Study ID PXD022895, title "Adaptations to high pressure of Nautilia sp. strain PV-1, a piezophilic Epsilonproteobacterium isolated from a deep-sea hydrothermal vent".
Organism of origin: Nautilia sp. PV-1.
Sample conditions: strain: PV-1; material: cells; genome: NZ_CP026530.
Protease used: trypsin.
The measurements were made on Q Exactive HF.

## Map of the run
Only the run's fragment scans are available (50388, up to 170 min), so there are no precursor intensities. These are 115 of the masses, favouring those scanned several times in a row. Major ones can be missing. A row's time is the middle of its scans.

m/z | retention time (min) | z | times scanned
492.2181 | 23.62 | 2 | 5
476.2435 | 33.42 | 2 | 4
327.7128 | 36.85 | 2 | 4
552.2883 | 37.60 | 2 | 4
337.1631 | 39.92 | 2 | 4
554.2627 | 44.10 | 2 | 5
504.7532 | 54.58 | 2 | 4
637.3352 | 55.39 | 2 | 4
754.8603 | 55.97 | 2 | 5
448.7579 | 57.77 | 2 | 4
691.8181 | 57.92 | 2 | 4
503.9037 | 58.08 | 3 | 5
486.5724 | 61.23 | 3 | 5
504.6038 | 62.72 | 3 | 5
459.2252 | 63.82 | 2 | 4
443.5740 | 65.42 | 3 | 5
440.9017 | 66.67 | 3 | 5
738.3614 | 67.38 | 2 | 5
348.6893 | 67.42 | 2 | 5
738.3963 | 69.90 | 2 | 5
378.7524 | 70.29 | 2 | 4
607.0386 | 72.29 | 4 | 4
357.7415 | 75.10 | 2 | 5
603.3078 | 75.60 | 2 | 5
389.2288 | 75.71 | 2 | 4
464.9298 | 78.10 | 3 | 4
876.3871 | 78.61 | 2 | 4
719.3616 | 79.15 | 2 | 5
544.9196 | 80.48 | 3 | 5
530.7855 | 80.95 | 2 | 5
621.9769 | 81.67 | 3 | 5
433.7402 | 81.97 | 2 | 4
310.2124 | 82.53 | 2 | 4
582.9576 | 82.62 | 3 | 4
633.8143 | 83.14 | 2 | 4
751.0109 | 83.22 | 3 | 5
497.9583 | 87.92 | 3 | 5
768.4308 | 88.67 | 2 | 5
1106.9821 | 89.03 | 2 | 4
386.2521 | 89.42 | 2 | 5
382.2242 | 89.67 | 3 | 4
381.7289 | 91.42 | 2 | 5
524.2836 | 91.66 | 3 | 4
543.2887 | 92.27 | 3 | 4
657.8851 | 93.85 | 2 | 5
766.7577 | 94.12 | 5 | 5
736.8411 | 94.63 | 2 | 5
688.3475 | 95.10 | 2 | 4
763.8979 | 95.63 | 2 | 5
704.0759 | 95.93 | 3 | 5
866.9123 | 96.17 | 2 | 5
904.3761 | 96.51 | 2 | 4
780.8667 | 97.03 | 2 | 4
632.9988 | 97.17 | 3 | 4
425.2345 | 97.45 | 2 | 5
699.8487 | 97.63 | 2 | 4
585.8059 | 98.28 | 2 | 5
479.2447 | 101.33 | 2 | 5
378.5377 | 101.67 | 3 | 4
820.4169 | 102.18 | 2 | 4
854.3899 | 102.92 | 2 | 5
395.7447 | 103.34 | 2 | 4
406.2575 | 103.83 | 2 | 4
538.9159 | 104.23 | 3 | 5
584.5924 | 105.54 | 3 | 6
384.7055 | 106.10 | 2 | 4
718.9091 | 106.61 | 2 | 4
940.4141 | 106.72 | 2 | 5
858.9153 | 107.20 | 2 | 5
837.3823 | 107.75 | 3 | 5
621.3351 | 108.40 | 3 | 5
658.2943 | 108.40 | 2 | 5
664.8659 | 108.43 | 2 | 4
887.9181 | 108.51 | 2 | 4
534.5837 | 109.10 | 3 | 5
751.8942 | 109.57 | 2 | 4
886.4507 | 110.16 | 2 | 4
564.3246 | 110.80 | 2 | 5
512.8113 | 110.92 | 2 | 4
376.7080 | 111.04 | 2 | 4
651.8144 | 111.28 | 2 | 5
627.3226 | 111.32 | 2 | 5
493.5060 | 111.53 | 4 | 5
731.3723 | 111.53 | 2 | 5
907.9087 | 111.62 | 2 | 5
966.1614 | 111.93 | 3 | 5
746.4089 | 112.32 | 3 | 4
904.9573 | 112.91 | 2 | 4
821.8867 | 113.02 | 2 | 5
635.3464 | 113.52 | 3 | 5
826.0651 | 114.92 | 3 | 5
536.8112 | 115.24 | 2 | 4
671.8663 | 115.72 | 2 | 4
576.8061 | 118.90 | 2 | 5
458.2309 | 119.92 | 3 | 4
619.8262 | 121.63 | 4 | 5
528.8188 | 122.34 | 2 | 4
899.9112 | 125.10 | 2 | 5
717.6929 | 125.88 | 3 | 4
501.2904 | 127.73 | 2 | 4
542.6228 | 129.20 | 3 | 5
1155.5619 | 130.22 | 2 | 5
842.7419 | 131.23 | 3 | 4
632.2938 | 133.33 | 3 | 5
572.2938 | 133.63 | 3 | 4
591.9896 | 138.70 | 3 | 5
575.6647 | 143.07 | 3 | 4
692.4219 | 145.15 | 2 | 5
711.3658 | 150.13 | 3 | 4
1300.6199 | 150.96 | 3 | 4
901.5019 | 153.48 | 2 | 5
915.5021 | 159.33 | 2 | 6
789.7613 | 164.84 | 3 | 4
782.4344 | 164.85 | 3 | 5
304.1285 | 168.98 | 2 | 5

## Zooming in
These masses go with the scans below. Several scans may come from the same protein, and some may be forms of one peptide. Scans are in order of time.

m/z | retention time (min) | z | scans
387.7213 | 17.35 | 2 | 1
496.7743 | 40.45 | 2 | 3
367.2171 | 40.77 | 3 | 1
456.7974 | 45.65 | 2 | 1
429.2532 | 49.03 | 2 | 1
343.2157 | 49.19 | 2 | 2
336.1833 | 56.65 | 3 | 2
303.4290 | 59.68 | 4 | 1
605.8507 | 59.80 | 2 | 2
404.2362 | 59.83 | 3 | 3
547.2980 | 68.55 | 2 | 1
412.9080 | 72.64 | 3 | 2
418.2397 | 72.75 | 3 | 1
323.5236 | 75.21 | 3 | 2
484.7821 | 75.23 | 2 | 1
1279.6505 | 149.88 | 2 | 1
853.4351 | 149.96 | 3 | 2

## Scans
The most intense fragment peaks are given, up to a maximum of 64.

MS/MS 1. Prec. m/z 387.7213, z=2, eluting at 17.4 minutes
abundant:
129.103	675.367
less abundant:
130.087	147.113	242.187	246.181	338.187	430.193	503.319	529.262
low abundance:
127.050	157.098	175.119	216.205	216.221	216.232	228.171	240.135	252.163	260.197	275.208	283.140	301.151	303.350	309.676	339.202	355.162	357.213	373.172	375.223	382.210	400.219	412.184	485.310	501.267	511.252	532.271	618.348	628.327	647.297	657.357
Proposed peptides:
- VGDKEVK: high, 99%
Assignments: {"y6": 675.367, "a2": 129.103, "b5": 529.262, "y1": 147.113, "internal-GDKE": 430.193, "y6^2+": 338.187, "y2": 246.181, "y1-17": 130.087, "y4": 503.319, "b5-18": 511.252, "y3-18": 357.213, "y5": 618.348, "b2": 157.098, "a5": 501.267, "b4": 400.219, "internal-GDK": 301.151, "b6": 628.327, "y6-18": 657.357, "y5^2+": 309.676, "y3": 375.223, "internal-DKE": 373.172, "y2-18": 228.171, "y4-18": 485.310, "b4-18": 382.210, "y4^2+": 252.163, "internal-DKE-18": 355.162}

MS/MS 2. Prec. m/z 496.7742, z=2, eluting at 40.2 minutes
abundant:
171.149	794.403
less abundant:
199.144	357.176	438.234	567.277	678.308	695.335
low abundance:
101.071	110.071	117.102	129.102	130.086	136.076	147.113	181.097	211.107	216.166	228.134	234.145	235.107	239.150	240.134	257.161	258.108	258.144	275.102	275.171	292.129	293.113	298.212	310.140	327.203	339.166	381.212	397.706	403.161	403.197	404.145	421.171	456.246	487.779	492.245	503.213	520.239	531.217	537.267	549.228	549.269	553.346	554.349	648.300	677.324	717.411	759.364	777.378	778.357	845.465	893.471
Proposed peptides:
- VVVQEYQK: high, 99%
Assignments: {"a2": 171.149, "y6": 794.403, "b2": 199.144, "y5": 695.335, "y4": 567.277, "y5-17": 678.308, "y3": 438.234, "internal-VQE": 357.176, "internal-VQ": 228.134, "y7": 893.471, "y2-17": 258.144, "y1-18": 129.102, "y2": 275.171, "y1": 147.113, "internal-YQ": 292.129, "imm. Y": 136.076, "y5-18": 677.324, "y2-18": 257.161, "internal-QEY": 421.171, "internal-VQEY": 520.239, "y1-17": 130.086, "y4-18": 549.269, "internal-QE": 258.108, "internal-QEY-18": 403.161, "y6-17": 777.378, "y5-18^2+": 339.166, "imm. Q": 101.071, "internal-EY-18": 275.102, "y6^2+": 397.706, "internal-EY": 293.113, "internal-VVQ": 327.203, "internal-QEYQ": 549.228, "b3": 298.212, "internal-VVQE": 456.246}

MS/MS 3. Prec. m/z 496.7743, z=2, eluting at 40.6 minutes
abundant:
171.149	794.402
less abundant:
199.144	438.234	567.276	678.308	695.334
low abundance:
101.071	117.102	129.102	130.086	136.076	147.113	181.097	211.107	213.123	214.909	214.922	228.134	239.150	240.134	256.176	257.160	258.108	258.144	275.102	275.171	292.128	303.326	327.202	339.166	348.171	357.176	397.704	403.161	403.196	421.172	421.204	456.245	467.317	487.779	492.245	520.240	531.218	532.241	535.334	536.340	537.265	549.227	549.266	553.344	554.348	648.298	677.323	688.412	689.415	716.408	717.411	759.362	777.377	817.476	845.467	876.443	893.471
Same precursor as scan 2 and at about the same time. The peaks in common include scan 2's y1, y2, y3, y4, y5, y6, y6^2+ and y7.
Proposed peptides:
- VVVQEYQK: high, 99%
Assignments: {"a2": 171.149, "y6": 794.402, "b2": 199.144, "y5": 695.334, "y4": 567.276, "y3": 438.234, "y5-17": 678.308, "internal-VQE": 357.176, "y2-17": 258.144, "internal-VQ": 228.134, "y7": 893.471, "y1-18": 129.102, "imm. Y": 136.076, "y2": 275.171, "y1": 147.113, "internal-YQ": 292.128, "y2-18": 257.160, "y5-18": 677.323, "y1-17": 130.086, "internal-QEY": 421.172, "imm. Q": 101.071, "y4-18": 549.266, "internal-VQEY": 520.240, "internal-QE": 258.108, "internal-QEY-18": 403.161, "y6-17": 777.377, "y5-18^2+": 339.166, "internal-VVQ": 327.202, "internal-VVQE": 456.245, "internal-QEYQ": 549.227, "y5^2+": 348.171, "y6^2+": 397.704, "y7-17": 876.443, "y3-17": 421.204}

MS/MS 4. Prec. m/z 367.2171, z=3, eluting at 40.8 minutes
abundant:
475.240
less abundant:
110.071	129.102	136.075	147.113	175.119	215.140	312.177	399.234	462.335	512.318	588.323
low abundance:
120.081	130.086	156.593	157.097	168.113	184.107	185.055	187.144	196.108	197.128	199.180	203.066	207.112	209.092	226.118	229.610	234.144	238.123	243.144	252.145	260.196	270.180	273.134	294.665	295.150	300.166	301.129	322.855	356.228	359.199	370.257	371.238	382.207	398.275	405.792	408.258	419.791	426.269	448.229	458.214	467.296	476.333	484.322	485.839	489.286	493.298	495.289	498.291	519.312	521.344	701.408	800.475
Proposed peptides:
- NKGVLIYHR: high, 99%
Assignments: {"y3": 475.240, "internal-GV-28": 129.102, "imm. Y": 136.075, "y1": 175.119, "y2": 312.177, "y4": 588.323, "b5": 512.318, "b4": 399.234, "imm. H": 110.071, "y5": 701.408, "internal-YH": 301.129, "internal-GVL": 270.180, "b2-17": 226.118, "y3^2+": 238.123, "b5-17": 495.289, "b2": 243.144, "y2^2+": 156.593, "b4-17": 382.207, "y2-17": 295.150, "a5": 484.322, "y3-17": 458.214, "y6": 800.475, "internal-GV": 157.097, "internal-KGVL": 398.275, "y4^2+": 294.665, "b3": 300.166, "a4": 371.238, "internal-YH-28": 273.134, "y8^2+": 493.298, "y3-17^2+": 229.610}

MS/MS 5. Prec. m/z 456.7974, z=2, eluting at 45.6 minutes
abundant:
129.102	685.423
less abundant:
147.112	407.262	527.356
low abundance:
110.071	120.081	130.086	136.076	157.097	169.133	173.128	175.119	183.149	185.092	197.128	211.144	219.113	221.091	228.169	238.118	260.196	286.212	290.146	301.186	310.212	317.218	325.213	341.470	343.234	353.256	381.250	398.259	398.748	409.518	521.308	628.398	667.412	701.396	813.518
Proposed peptides:
- VKGTPIGLK: high, 99%
Assignments: {"y1-18": 129.102, "y7": 685.423, "y8^2+": 407.262, "y1": 147.112, "y5": 527.356, "y7-18": 667.412, "y8-17^2+": 398.748, "y1-17": 130.086, "y3": 317.218, "y8": 813.518, "y2": 260.196, "y8-18^2+": 398.259, "b2": 228.169, "internal-PIGL": 381.250, "y6": 628.398, "b2-17": 211.144}

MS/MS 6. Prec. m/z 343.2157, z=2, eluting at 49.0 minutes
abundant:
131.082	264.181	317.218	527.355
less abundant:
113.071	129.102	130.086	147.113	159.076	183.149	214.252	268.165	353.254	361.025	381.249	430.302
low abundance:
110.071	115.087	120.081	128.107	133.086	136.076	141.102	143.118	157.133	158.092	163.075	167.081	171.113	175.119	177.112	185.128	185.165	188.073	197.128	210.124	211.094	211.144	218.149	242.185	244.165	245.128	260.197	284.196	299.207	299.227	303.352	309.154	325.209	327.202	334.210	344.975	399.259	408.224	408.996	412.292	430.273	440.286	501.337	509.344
Compared with scan 5, the neutral mass is about 227.16 Da lighter. Shared peaks include scan 5's y1, y2, y3 and y5.
Proposed peptides:
- GTPIGLK: fairly high, 85%
Assignments: {"y5": 527.355, "y5^2+": 264.181, "y3": 317.218, "a2": 131.082, "internal-PI-28": 183.149, "y1": 147.113, "internal-PIG": 268.165, "y4": 430.302, "y1-18": 129.102, "b2": 159.076, "y1-17": 130.086, "internal-PIGL": 381.249, "internal-PI": 211.144, "y2": 260.197, "internal-IG-28": 143.118, "parent-18^2+": 334.210, "internal-IG": 171.113, "b5-18": 408.224, "internal-IGL": 284.196, "y3-18": 299.207, "y4-18": 412.292, "y2-18": 242.185}

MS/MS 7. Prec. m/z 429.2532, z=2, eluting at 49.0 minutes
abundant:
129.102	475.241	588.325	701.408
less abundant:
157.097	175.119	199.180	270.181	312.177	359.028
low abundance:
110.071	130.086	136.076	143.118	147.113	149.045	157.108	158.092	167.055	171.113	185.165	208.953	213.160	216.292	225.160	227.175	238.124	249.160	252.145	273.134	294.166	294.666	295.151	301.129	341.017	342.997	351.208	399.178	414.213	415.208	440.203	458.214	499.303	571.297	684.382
Relative to scan 4, this peptide measures about 242.14 Da lighter. Shared peaks include that scan's y1, y2, y3, y4, y4^2+ and y5. Shifted by that mass: that scan's b4 to 157.097 (b2 here), b5 to 270.181 (b3 here).
Proposed peptides:
- GVLIYHR: high, 99%
Assignments: {"y3": 475.241, "a2": 129.102, "y4": 588.325, "y5": 701.408, "y1": 175.119, "internal-LI-28": 199.180, "b2": 157.097, "b3": 270.181, "y2": 312.177, "y5^2+": 351.208, "y3-17": 458.214, "y2-17": 295.151, "y4^2+": 294.666, "internal-LI": 227.175, "internal-YH": 301.129, "imm. Y": 136.076, "y4-17": 571.297, "y5-17": 684.382, "imm. H": 110.071, "internal-VL-28": 185.165, "y1-17": 158.092, "internal-IYH": 414.213, "internal-VL": 213.160, "y2-18": 294.166, "internal-YH-28": 273.134, "y1-18": 157.108}

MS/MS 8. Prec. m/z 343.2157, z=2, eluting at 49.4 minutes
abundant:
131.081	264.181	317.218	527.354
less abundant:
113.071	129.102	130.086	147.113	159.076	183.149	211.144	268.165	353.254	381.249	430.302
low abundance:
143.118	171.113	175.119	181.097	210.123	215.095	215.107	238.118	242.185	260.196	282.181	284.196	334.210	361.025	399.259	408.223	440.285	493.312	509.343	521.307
The same precursor as scan 6 and at about the same time. Recurring here: scan 6's b2, y1, y2, y3, y4, y5 and y5^2+.
Proposed peptides:
- GTPIGLK: fairly high, 90%
Assignments: {"y5": 527.354, "y5^2+": 264.181, "y3": 317.218, "a2": 131.081, "internal-PIG": 268.165, "internal-PI-28": 183.149, "y4": 430.302, "b2": 159.076, "y1": 147.113, "y1-18": 129.102, "internal-PIGL": 381.249, "internal-PI": 211.144, "y1-17": 130.086, "parent-18^2+": 334.210, "y2": 260.196, "internal-IG-28": 143.118, "b5-18": 408.223, "b6-18": 521.307, "b3-18": 238.118, "internal-IG": 171.113, "y2-18": 242.185, "internal-IGL": 284.196}

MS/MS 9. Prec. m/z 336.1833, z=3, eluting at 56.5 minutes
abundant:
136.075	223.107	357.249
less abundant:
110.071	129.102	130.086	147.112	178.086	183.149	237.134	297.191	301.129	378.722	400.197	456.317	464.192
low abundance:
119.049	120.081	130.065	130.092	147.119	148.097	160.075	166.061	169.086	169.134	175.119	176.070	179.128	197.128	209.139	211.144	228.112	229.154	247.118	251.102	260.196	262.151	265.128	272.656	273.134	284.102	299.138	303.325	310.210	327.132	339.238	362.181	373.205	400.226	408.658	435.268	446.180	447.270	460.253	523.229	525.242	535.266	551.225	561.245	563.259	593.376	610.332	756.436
Proposed peptides:
- SYYHVPIK: high, 99%
Assignments: {"a2": 223.107, "imm. Y": 136.075, "y3": 357.249, "y1": 147.112, "internal-YH": 301.129, "y1-17": 130.086, "imm. H": 110.071, "internal-YHV": 400.197, "y5^2+": 297.191, "internal-PI-28": 183.149, "y1-18": 129.102, "y4": 456.317, "internal-YYH": 464.192, "y6^2+": 378.722, "internal-HV": 237.134, "internal-YH-28": 273.134, "internal-YY-28": 299.138, "internal-HV-28": 209.139, "y2": 260.196, "internal-PI": 211.144, "y5": 593.376, "b4": 551.225, "a4": 523.229, "internal-YYHV": 563.259, "internal-HVPI": 447.270, "y3^2+": 179.128, "b2": 251.102, "y6": 756.436, "internal-VP": 197.128, "y7^2+": 460.253, "y3-18": 339.238, "internal-VP-28": 169.134, "internal-VPI": 310.210, "internal-YY": 327.132}

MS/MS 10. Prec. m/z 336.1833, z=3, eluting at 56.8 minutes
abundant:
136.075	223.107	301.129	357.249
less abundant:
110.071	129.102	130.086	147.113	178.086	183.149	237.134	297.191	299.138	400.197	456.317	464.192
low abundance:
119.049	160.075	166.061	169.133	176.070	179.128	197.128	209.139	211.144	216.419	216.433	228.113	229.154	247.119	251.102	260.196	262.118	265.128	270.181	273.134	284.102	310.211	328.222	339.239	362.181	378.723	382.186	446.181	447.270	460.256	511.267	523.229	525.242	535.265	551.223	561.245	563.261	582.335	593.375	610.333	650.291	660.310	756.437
Same precursor as scan 9 and at about the same time. Recurring here: that scan's y3, y3^2+, y4, y5, y5^2+, y6, y6^2+ and y7^2+.
Proposed peptides:
- SYYHVPIK: high, 99%
Assignments: {"a2": 223.107, "imm. Y": 136.075, "y3": 357.249, "internal-YH": 301.129, "y1": 147.113, "internal-YHV": 400.197, "y1-17": 130.086, "imm. H": 110.071, "y5^2+": 297.191, "internal-PI-28": 183.149, "y1-18": 129.102, "y4": 456.317, "internal-HV": 237.134, "internal-YYH": 464.192, "y6^2+": 378.723, "y2": 260.196, "internal-HV-28": 209.139, "internal-PI": 211.144, "internal-YH-28": 273.134, "y5": 593.375, "b4": 551.223, "b2": 251.102, "internal-YYHV": 563.261, "a4": 523.229, "internal-VP": 197.128, "y3^2+": 179.128, "internal-HVPI": 447.270, "y3-18": 339.239, "y6": 756.437, "internal-VP-28": 169.133, "internal-VPI": 310.211, "y7^2+": 460.256, "b5": 650.291}

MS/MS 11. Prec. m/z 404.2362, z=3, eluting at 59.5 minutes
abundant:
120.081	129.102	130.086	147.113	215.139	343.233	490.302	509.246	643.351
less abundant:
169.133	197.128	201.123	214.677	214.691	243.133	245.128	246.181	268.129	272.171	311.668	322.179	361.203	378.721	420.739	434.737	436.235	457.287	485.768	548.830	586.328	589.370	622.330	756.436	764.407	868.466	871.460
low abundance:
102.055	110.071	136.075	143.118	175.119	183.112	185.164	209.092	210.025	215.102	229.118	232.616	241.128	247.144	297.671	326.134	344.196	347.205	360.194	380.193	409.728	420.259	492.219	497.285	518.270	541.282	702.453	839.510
Proposed peptides:
- NKEHLVFPVK: high, 99%
Assignments: {"y3": 343.233, "y1": 147.113, "y1-18": 129.102, "y4": 490.302, "y1-17": 130.086, "imm. F": 120.081, "b4": 509.246, "b7^2+": 434.737, "y5": 589.370, "b5^2+": 311.668, "b6^2+": 361.203, "b7": 868.466, "y2": 246.181, "b5": 622.330, "y9^2+": 548.830, "a3": 344.196, "imm. H": 110.071, "b4-17": 492.219, "internal-HLVF": 497.285, "y6": 702.453, "imm. E": 102.055, "y7": 839.510, "internal-EHL": 380.193, "y7^2+": 420.259}

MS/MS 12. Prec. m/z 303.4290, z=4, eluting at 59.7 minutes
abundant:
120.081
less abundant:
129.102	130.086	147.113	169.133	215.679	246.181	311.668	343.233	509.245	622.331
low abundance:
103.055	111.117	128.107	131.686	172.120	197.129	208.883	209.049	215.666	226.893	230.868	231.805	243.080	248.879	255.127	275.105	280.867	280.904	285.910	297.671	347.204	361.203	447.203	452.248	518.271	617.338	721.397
Same neutral mass as scan 11, in a different charge state and at about the same time. Shared peaks include scan 11's b4, b5, b5^2+, b6^2+, y1, y2 and y3.
Proposed peptides:
- NKEHLVFPVK: high, 99%
Assignments: {"imm. F": 120.081, "y1": 147.113, "b4": 509.245, "y1-18": 129.102, "b5": 622.331, "y1-17": 130.086, "y2": 246.181, "internal-PV-28": 169.133, "y3": 343.233, "b5^2+": 311.668, "y3^2+": 172.120, "b6^2+": 361.203, "internal-PV": 197.129, "b4^2+": 255.127, "b6": 721.397}

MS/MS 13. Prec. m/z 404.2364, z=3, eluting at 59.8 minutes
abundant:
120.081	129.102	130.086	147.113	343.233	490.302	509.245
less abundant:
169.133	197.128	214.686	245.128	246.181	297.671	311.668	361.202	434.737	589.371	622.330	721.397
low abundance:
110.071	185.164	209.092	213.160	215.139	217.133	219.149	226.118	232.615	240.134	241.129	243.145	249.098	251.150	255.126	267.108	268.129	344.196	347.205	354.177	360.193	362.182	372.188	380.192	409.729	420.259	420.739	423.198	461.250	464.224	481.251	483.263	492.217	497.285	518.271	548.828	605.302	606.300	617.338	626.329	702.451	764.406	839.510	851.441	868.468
The same neutral mass as scan 12, in a different charge state and at about the same time. The peaks in common include scan 12's b4^2+, b5, b5^2+, b6, b6^2+, y1, y2 and y3.
Proposed peptides:
- NKEHLVFPVK: high, 99%
Assignments: {"y3": 343.233, "y1-17": 130.086, "y1": 147.113, "y1-18": 129.102, "b4": 509.245, "y4": 490.302, "imm. F": 120.081, "internal-PV-28": 169.133, "b7^2+": 434.737, "b5": 622.330, "b6^2+": 361.202, "internal-FP": 245.128, "b5^2+": 311.668, "internal-PV": 197.128, "y5": 589.371, "b6": 721.397, "y2": 246.181, "b7": 868.468, "b4-17": 492.217, "internal-LV-28": 185.164, "imm. H": 110.071, "internal-EH": 267.108, "internal-FP-28": 217.133, "a4": 481.251, "y6": 702.451, "internal-EH-18": 249.098, "internal-HL": 251.150, "b4^2+": 255.126, "y7^2+": 420.259, "internal-HLVF": 497.285, "a3": 344.196, "b3": 372.188, "y9^2+": 548.828, "internal-EHL": 380.192, "b5-17": 605.302, "b2": 243.145, "b7-17": 851.441, "b8^2+": 483.263, "b2-17": 226.118, "y7": 839.510, "internal-LV": 213.160, "b3-18": 354.177, "internal-EHL-18": 362.182}

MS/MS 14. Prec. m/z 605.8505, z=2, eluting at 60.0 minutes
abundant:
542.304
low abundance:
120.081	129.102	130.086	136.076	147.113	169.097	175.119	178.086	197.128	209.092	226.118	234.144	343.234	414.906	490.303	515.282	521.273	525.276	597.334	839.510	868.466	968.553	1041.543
The same neutral mass as scan 11, at another charge and at about the same time. Shared peaks include scan 11's b7, y1, y3, y4 and y7.
Proposed peptides:
- NKEHLVFPVK: high, 99%
Assignments: {"y1-18": 129.102, "y1": 147.113, "y3": 343.234, "b2-17": 226.118, "y1-17": 130.086, "y4": 490.303, "parent-17^2+": 597.334, "y7": 839.510, "imm. F": 120.081, "y8": 968.553, "b7": 868.466}

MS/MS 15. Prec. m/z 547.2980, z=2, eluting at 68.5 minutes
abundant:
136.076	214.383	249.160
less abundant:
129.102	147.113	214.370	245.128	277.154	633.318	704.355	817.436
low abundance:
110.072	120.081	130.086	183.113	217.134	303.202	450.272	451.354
Proposed peptides: no peptide assigned

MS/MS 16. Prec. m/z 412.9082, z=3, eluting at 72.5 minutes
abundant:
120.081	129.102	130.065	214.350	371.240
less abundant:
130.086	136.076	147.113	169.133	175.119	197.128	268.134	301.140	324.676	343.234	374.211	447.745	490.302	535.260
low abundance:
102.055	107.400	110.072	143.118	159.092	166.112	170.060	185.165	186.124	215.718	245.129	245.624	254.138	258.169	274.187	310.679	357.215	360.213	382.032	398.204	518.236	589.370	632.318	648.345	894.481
Relative to scan 13, this peptide measures about 26.02 Da heavier. The peaks in common include that scan's y1, y3, y4 and y5. Moved by the same mass, divided by the ion's charge: that scan's b3 to 398.204, b4 to 535.260, b4^2+ to 268.134, b5 to 648.345, b5^2+ to 324.676.
Proposed peptides:
- [Delta:H(2)C(2)]-NKEHLVFPVK: medium, 65%
Assignments: {"y1-18": 129.102, "imm. F": 120.081, "b6^2+": 374.211, "y1-17": 130.086, "y1": 147.113, "y3": 343.234, "internal-PV-28": 169.133, "b4": 535.260, "y4": 490.302, "b5^2+": 324.676, "b4^2+": 268.134, "b7^2+": 447.745, "internal-PV": 197.128, "b5": 648.345, "imm. H": 110.072, "b3": 398.204, "y5": 589.370, "internal-FP": 245.129, "b7": 894.481, "imm. E": 102.055, "b4-17": 518.236}

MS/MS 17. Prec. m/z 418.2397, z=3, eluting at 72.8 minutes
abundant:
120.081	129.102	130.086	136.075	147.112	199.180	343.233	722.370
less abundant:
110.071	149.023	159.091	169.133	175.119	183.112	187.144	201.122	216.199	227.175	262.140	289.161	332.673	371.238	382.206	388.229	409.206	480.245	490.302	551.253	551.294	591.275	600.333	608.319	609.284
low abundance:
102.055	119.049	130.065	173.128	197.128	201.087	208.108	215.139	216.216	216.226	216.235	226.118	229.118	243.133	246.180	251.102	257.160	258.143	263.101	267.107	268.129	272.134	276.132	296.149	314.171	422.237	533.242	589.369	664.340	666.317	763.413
Relative to scan 13, the neutral mass is about 42.01 Da heavier. Shared peaks include that scan's y1, y2, y3, y4 and y5. Moved by the same mass, divided by the ion's charge: that scan's b4 to 551.253, b4^2+ to 276.132, b5 to 664.340, b5^2+ to 332.673, b6 to 763.413.
Proposed peptides:
- [Acetyl]-NKEHLVFPVK: medium, 65%
Assignments: {"y1-18": 129.102, "y1": 147.112, "imm. F": 120.081, "y3": 343.233, "y1-17": 130.086, "y4": 490.302, "imm. H": 110.071, "b4": 551.253, "b6^2+": 382.206, "b5^2+": 332.673, "y2": 246.180, "b4^2+": 276.132, "imm. E": 102.055, "y5": 589.369, "b2-17": 268.129, "a2": 257.160, "b4-18": 533.242, "b6": 763.413, "b5": 664.340}

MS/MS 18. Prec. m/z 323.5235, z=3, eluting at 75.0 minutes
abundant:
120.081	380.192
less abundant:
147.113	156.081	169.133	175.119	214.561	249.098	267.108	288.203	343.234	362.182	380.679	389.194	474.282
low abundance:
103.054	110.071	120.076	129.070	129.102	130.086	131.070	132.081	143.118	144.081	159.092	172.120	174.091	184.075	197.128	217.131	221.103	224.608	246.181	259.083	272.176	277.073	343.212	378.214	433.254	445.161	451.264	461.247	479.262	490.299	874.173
Against scan 14, this peptide measures about 242.14 Da lighter. The peaks in common include that scan's y1, y3 and y4.
Proposed peptides:
- EHLVFPVK: high, 99%
Assignments: {"imm. F": 120.081, "b3": 380.192, "y3": 343.234, "b2": 267.108, "b2-18": 249.098, "y1": 147.113, "b3-18": 362.182, "y3^2+": 172.120, "y5^3+": 197.128, "y1-18": 129.102, "y2": 246.181, "y1-17": 130.086, "b4": 479.262, "imm. H": 110.071, "a4": 451.264, "b4-18": 461.247, "y4": 490.299}

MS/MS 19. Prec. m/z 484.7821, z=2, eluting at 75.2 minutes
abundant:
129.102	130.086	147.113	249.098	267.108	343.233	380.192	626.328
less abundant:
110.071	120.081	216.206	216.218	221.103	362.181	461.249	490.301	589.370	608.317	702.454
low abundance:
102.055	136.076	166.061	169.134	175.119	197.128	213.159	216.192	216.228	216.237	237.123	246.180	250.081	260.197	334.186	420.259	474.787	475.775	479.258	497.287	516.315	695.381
The same neutral mass as scan 18, in a different charge state and at about the same time. Shared peaks include that scan's b2, b3, b4, y1, y2, y3 and y4.
Proposed peptides:
- EHLVFPVK: high, 99%
Assignments: {"b2-18": 249.098, "y3": 343.233, "y1": 147.113, "b2": 267.108, "y1-18": 129.102, "b5": 626.328, "y1-17": 130.086, "b3": 380.192, "b4-18": 461.249, "y4": 490.301, "b3-18": 362.181, "y6": 702.454, "y5": 589.370, "b5-18": 608.317, "imm. F": 120.081, "imm. H": 110.071, "y7^2+": 420.259, "internal-PV": 197.128, "y2": 246.180, "b4": 479.258, "internal-LV": 213.159, "parent-18^2+": 475.775, "internal-HLVF": 497.287, "internal-PV-28": 169.134, "a1": 102.055}

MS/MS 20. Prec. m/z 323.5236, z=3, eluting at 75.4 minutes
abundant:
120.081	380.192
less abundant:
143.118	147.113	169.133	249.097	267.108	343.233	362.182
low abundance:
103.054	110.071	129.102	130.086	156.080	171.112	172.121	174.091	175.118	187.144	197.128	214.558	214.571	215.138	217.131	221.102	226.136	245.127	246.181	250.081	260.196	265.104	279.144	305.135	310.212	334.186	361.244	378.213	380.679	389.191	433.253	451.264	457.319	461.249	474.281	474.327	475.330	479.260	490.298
The same precursor as scan 18 and at about the same time. The peaks in common include that scan's b3, b4, y1, y2, y3, y3^2+, y4 and y5^3+.
Proposed peptides:
- EHLVFPVK: high, 99%
Assignments: {"imm. F": 120.081, "b3": 380.192, "b2": 267.108, "y3": 343.233, "y1": 147.113, "b2-18": 249.097, "b3-18": 362.182, "b4": 479.260, "y2": 246.181, "y1-17": 130.086, "y5^3+": 197.128, "y1-18": 129.102, "internal-FP-28": 217.131, "y3^2+": 172.121, "b4-18": 461.249, "a4": 451.264, "imm. H": 110.071, "internal-FP": 245.127, "y4": 490.298}

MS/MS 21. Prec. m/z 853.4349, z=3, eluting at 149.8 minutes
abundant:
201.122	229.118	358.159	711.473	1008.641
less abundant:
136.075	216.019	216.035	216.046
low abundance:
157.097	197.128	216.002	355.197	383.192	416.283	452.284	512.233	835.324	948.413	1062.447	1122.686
Proposed peptides:
- DIEM[Oxidation]PEGVEC[Carbamidomethyl]FLNPSIPVVGVIK: fairly high, 90%
Assignments: {"y7": 711.473, "a2": 201.122, "y10": 1008.641, "b3": 358.159, "b2": 229.118, "y11": 1122.686, "internal-PVVGV": 452.284, "internal-PV": 197.128, "internal-PEGVE": 512.233, "y4": 416.283, "internal-PEGV": 383.192, "internal-GV": 157.097}

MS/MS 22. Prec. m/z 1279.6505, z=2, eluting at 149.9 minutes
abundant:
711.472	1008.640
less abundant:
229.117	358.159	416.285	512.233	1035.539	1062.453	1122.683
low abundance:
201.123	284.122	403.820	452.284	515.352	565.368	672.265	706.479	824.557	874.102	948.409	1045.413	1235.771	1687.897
Same neutral mass as scan 21, at another charge and at about the same time. Shared peaks include that scan's b2, b3, y4, y7, y10 and y11.
Proposed peptides:
- DIEM[Oxidation]PEGVEC[Carbamidomethyl]FLNPSIPVVGVIK: fairly high, 90%
Assignments: {"y7": 711.472, "y10": 1008.640, "b3": 358.159, "internal-PEGVE": 512.233, "b2": 229.117, "y11": 1122.683, "y4": 416.285, "a2": 201.123, "internal-PVVGV": 452.284, "y5": 515.352, "y12": 1235.771, "internal-PVVGVI": 565.368, "y8": 824.557, "internal-PEG": 284.122, "internal-PEGVEC[Carbamidomethyl]": 672.265}

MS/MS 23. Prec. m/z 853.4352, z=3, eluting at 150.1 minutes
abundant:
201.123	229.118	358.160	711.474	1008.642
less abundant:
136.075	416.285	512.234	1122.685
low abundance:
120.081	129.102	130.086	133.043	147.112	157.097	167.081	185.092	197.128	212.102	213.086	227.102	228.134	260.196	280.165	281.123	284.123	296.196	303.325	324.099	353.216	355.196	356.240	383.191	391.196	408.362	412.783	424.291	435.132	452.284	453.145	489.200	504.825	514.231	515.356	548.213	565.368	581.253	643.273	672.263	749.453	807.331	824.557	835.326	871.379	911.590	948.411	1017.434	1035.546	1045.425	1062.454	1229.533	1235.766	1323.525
Same precursor as scan 21 and at about the same time. Shared peaks include scan 21's b2, b3, y4, y7, y10 and y11.
Proposed peptides:
- DIEM[Oxidation]PEGVEC[Carbamidomethyl]FLNPSIPVVGVIK: medium, 80%
- DIEMP[Oxidation]EGVEC[Carbamidomethyl]FLNPSIPVVGVIK: very low, 15%
The peaks do not settle the modification site.
Assignments for the leading candidate: {"y10": 1008.642, "y7": 711.474, "a2": 201.123, "b3": 358.160, "b2": 229.118, "y11": 1122.685, "internal-PEGVE": 512.234, "y4": 416.285, "y5": 515.356, "y9": 911.590, "y8": 824.557, "internal-PEG": 284.123, "y7^2+": 356.240, "internal-PVVGV": 452.284, "internal-PEGV": 383.191, "internal-PS": 185.092, "y10^2+": 504.825, "internal-PS-18": 167.081, "internal-PEGVEC[Carbamidomethyl]": 672.263, "internal-PVVGVI": 565.368, "y12": 1235.766, "y2": 260.196, "internal-PVVG": 353.216, "b11": 1323.525, "internal-NP": 212.102, "internal-PVV": 296.196, "internal-PE": 227.102, "imm. F": 120.081, "internal-LN": 228.134, "internal-PV": 197.128, "y8^2+": 412.783, "y1": 147.112, "internal-GV": 157.097, "imm. C(cam)": 133.043, "y1-18": 129.102, "y1-17": 130.086}

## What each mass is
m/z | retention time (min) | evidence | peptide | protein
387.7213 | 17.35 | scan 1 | VGDKEVK | rplY
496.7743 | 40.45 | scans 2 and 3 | VVVQEYQK | rplY
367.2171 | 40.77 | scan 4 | NKGVLIYHR | rplY
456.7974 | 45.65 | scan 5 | VKGTPIGLK | rplY
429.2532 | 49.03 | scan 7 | GVLIYHR | rplY
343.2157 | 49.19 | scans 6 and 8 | GTPIGLK | rplY
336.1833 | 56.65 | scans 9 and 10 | SYYHVPIK | rplY
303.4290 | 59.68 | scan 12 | NKEHLVFPVK | rplY
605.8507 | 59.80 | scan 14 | NKEHLVFPVK | rplY
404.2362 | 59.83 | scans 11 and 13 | NKEHLVFPVK | rplY
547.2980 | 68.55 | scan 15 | unknown | -
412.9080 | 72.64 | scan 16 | [Delta:H(2)C(2)]-NKEHLVFPVK (uncertain) | rplY, if the peptide is right
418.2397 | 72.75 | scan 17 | [Acetyl]-NKEHLVFPVK (uncertain) | rplY, if the peptide is right
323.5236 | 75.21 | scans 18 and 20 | EHLVFPVK | rplY
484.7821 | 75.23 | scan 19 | EHLVFPVK | rplY
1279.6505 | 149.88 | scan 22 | DIEM[Oxidation]PEGVEC[Carbamidomethyl]FLNPSIPVVGVIK | rplY
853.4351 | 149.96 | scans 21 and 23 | DIEM[Oxidation]PEGVEC[Carbamidomethyl]FLNPSIPVVGVIK | rplY

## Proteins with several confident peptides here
- Scans 1, 2, 3, 4, 5, 6, 7, 8, 9, 10, 11, 12, 13, 14, 18, 19, 20, 21, 22 and 23: 10 peptides of Large ribosomal subunit protein bL25 (rplY, B9LA47, Nautilia profundicola). These scans cover residues 51-75, 96-121 and 154-176 of its 178 residues. Scans 16 and 17 may belong here too.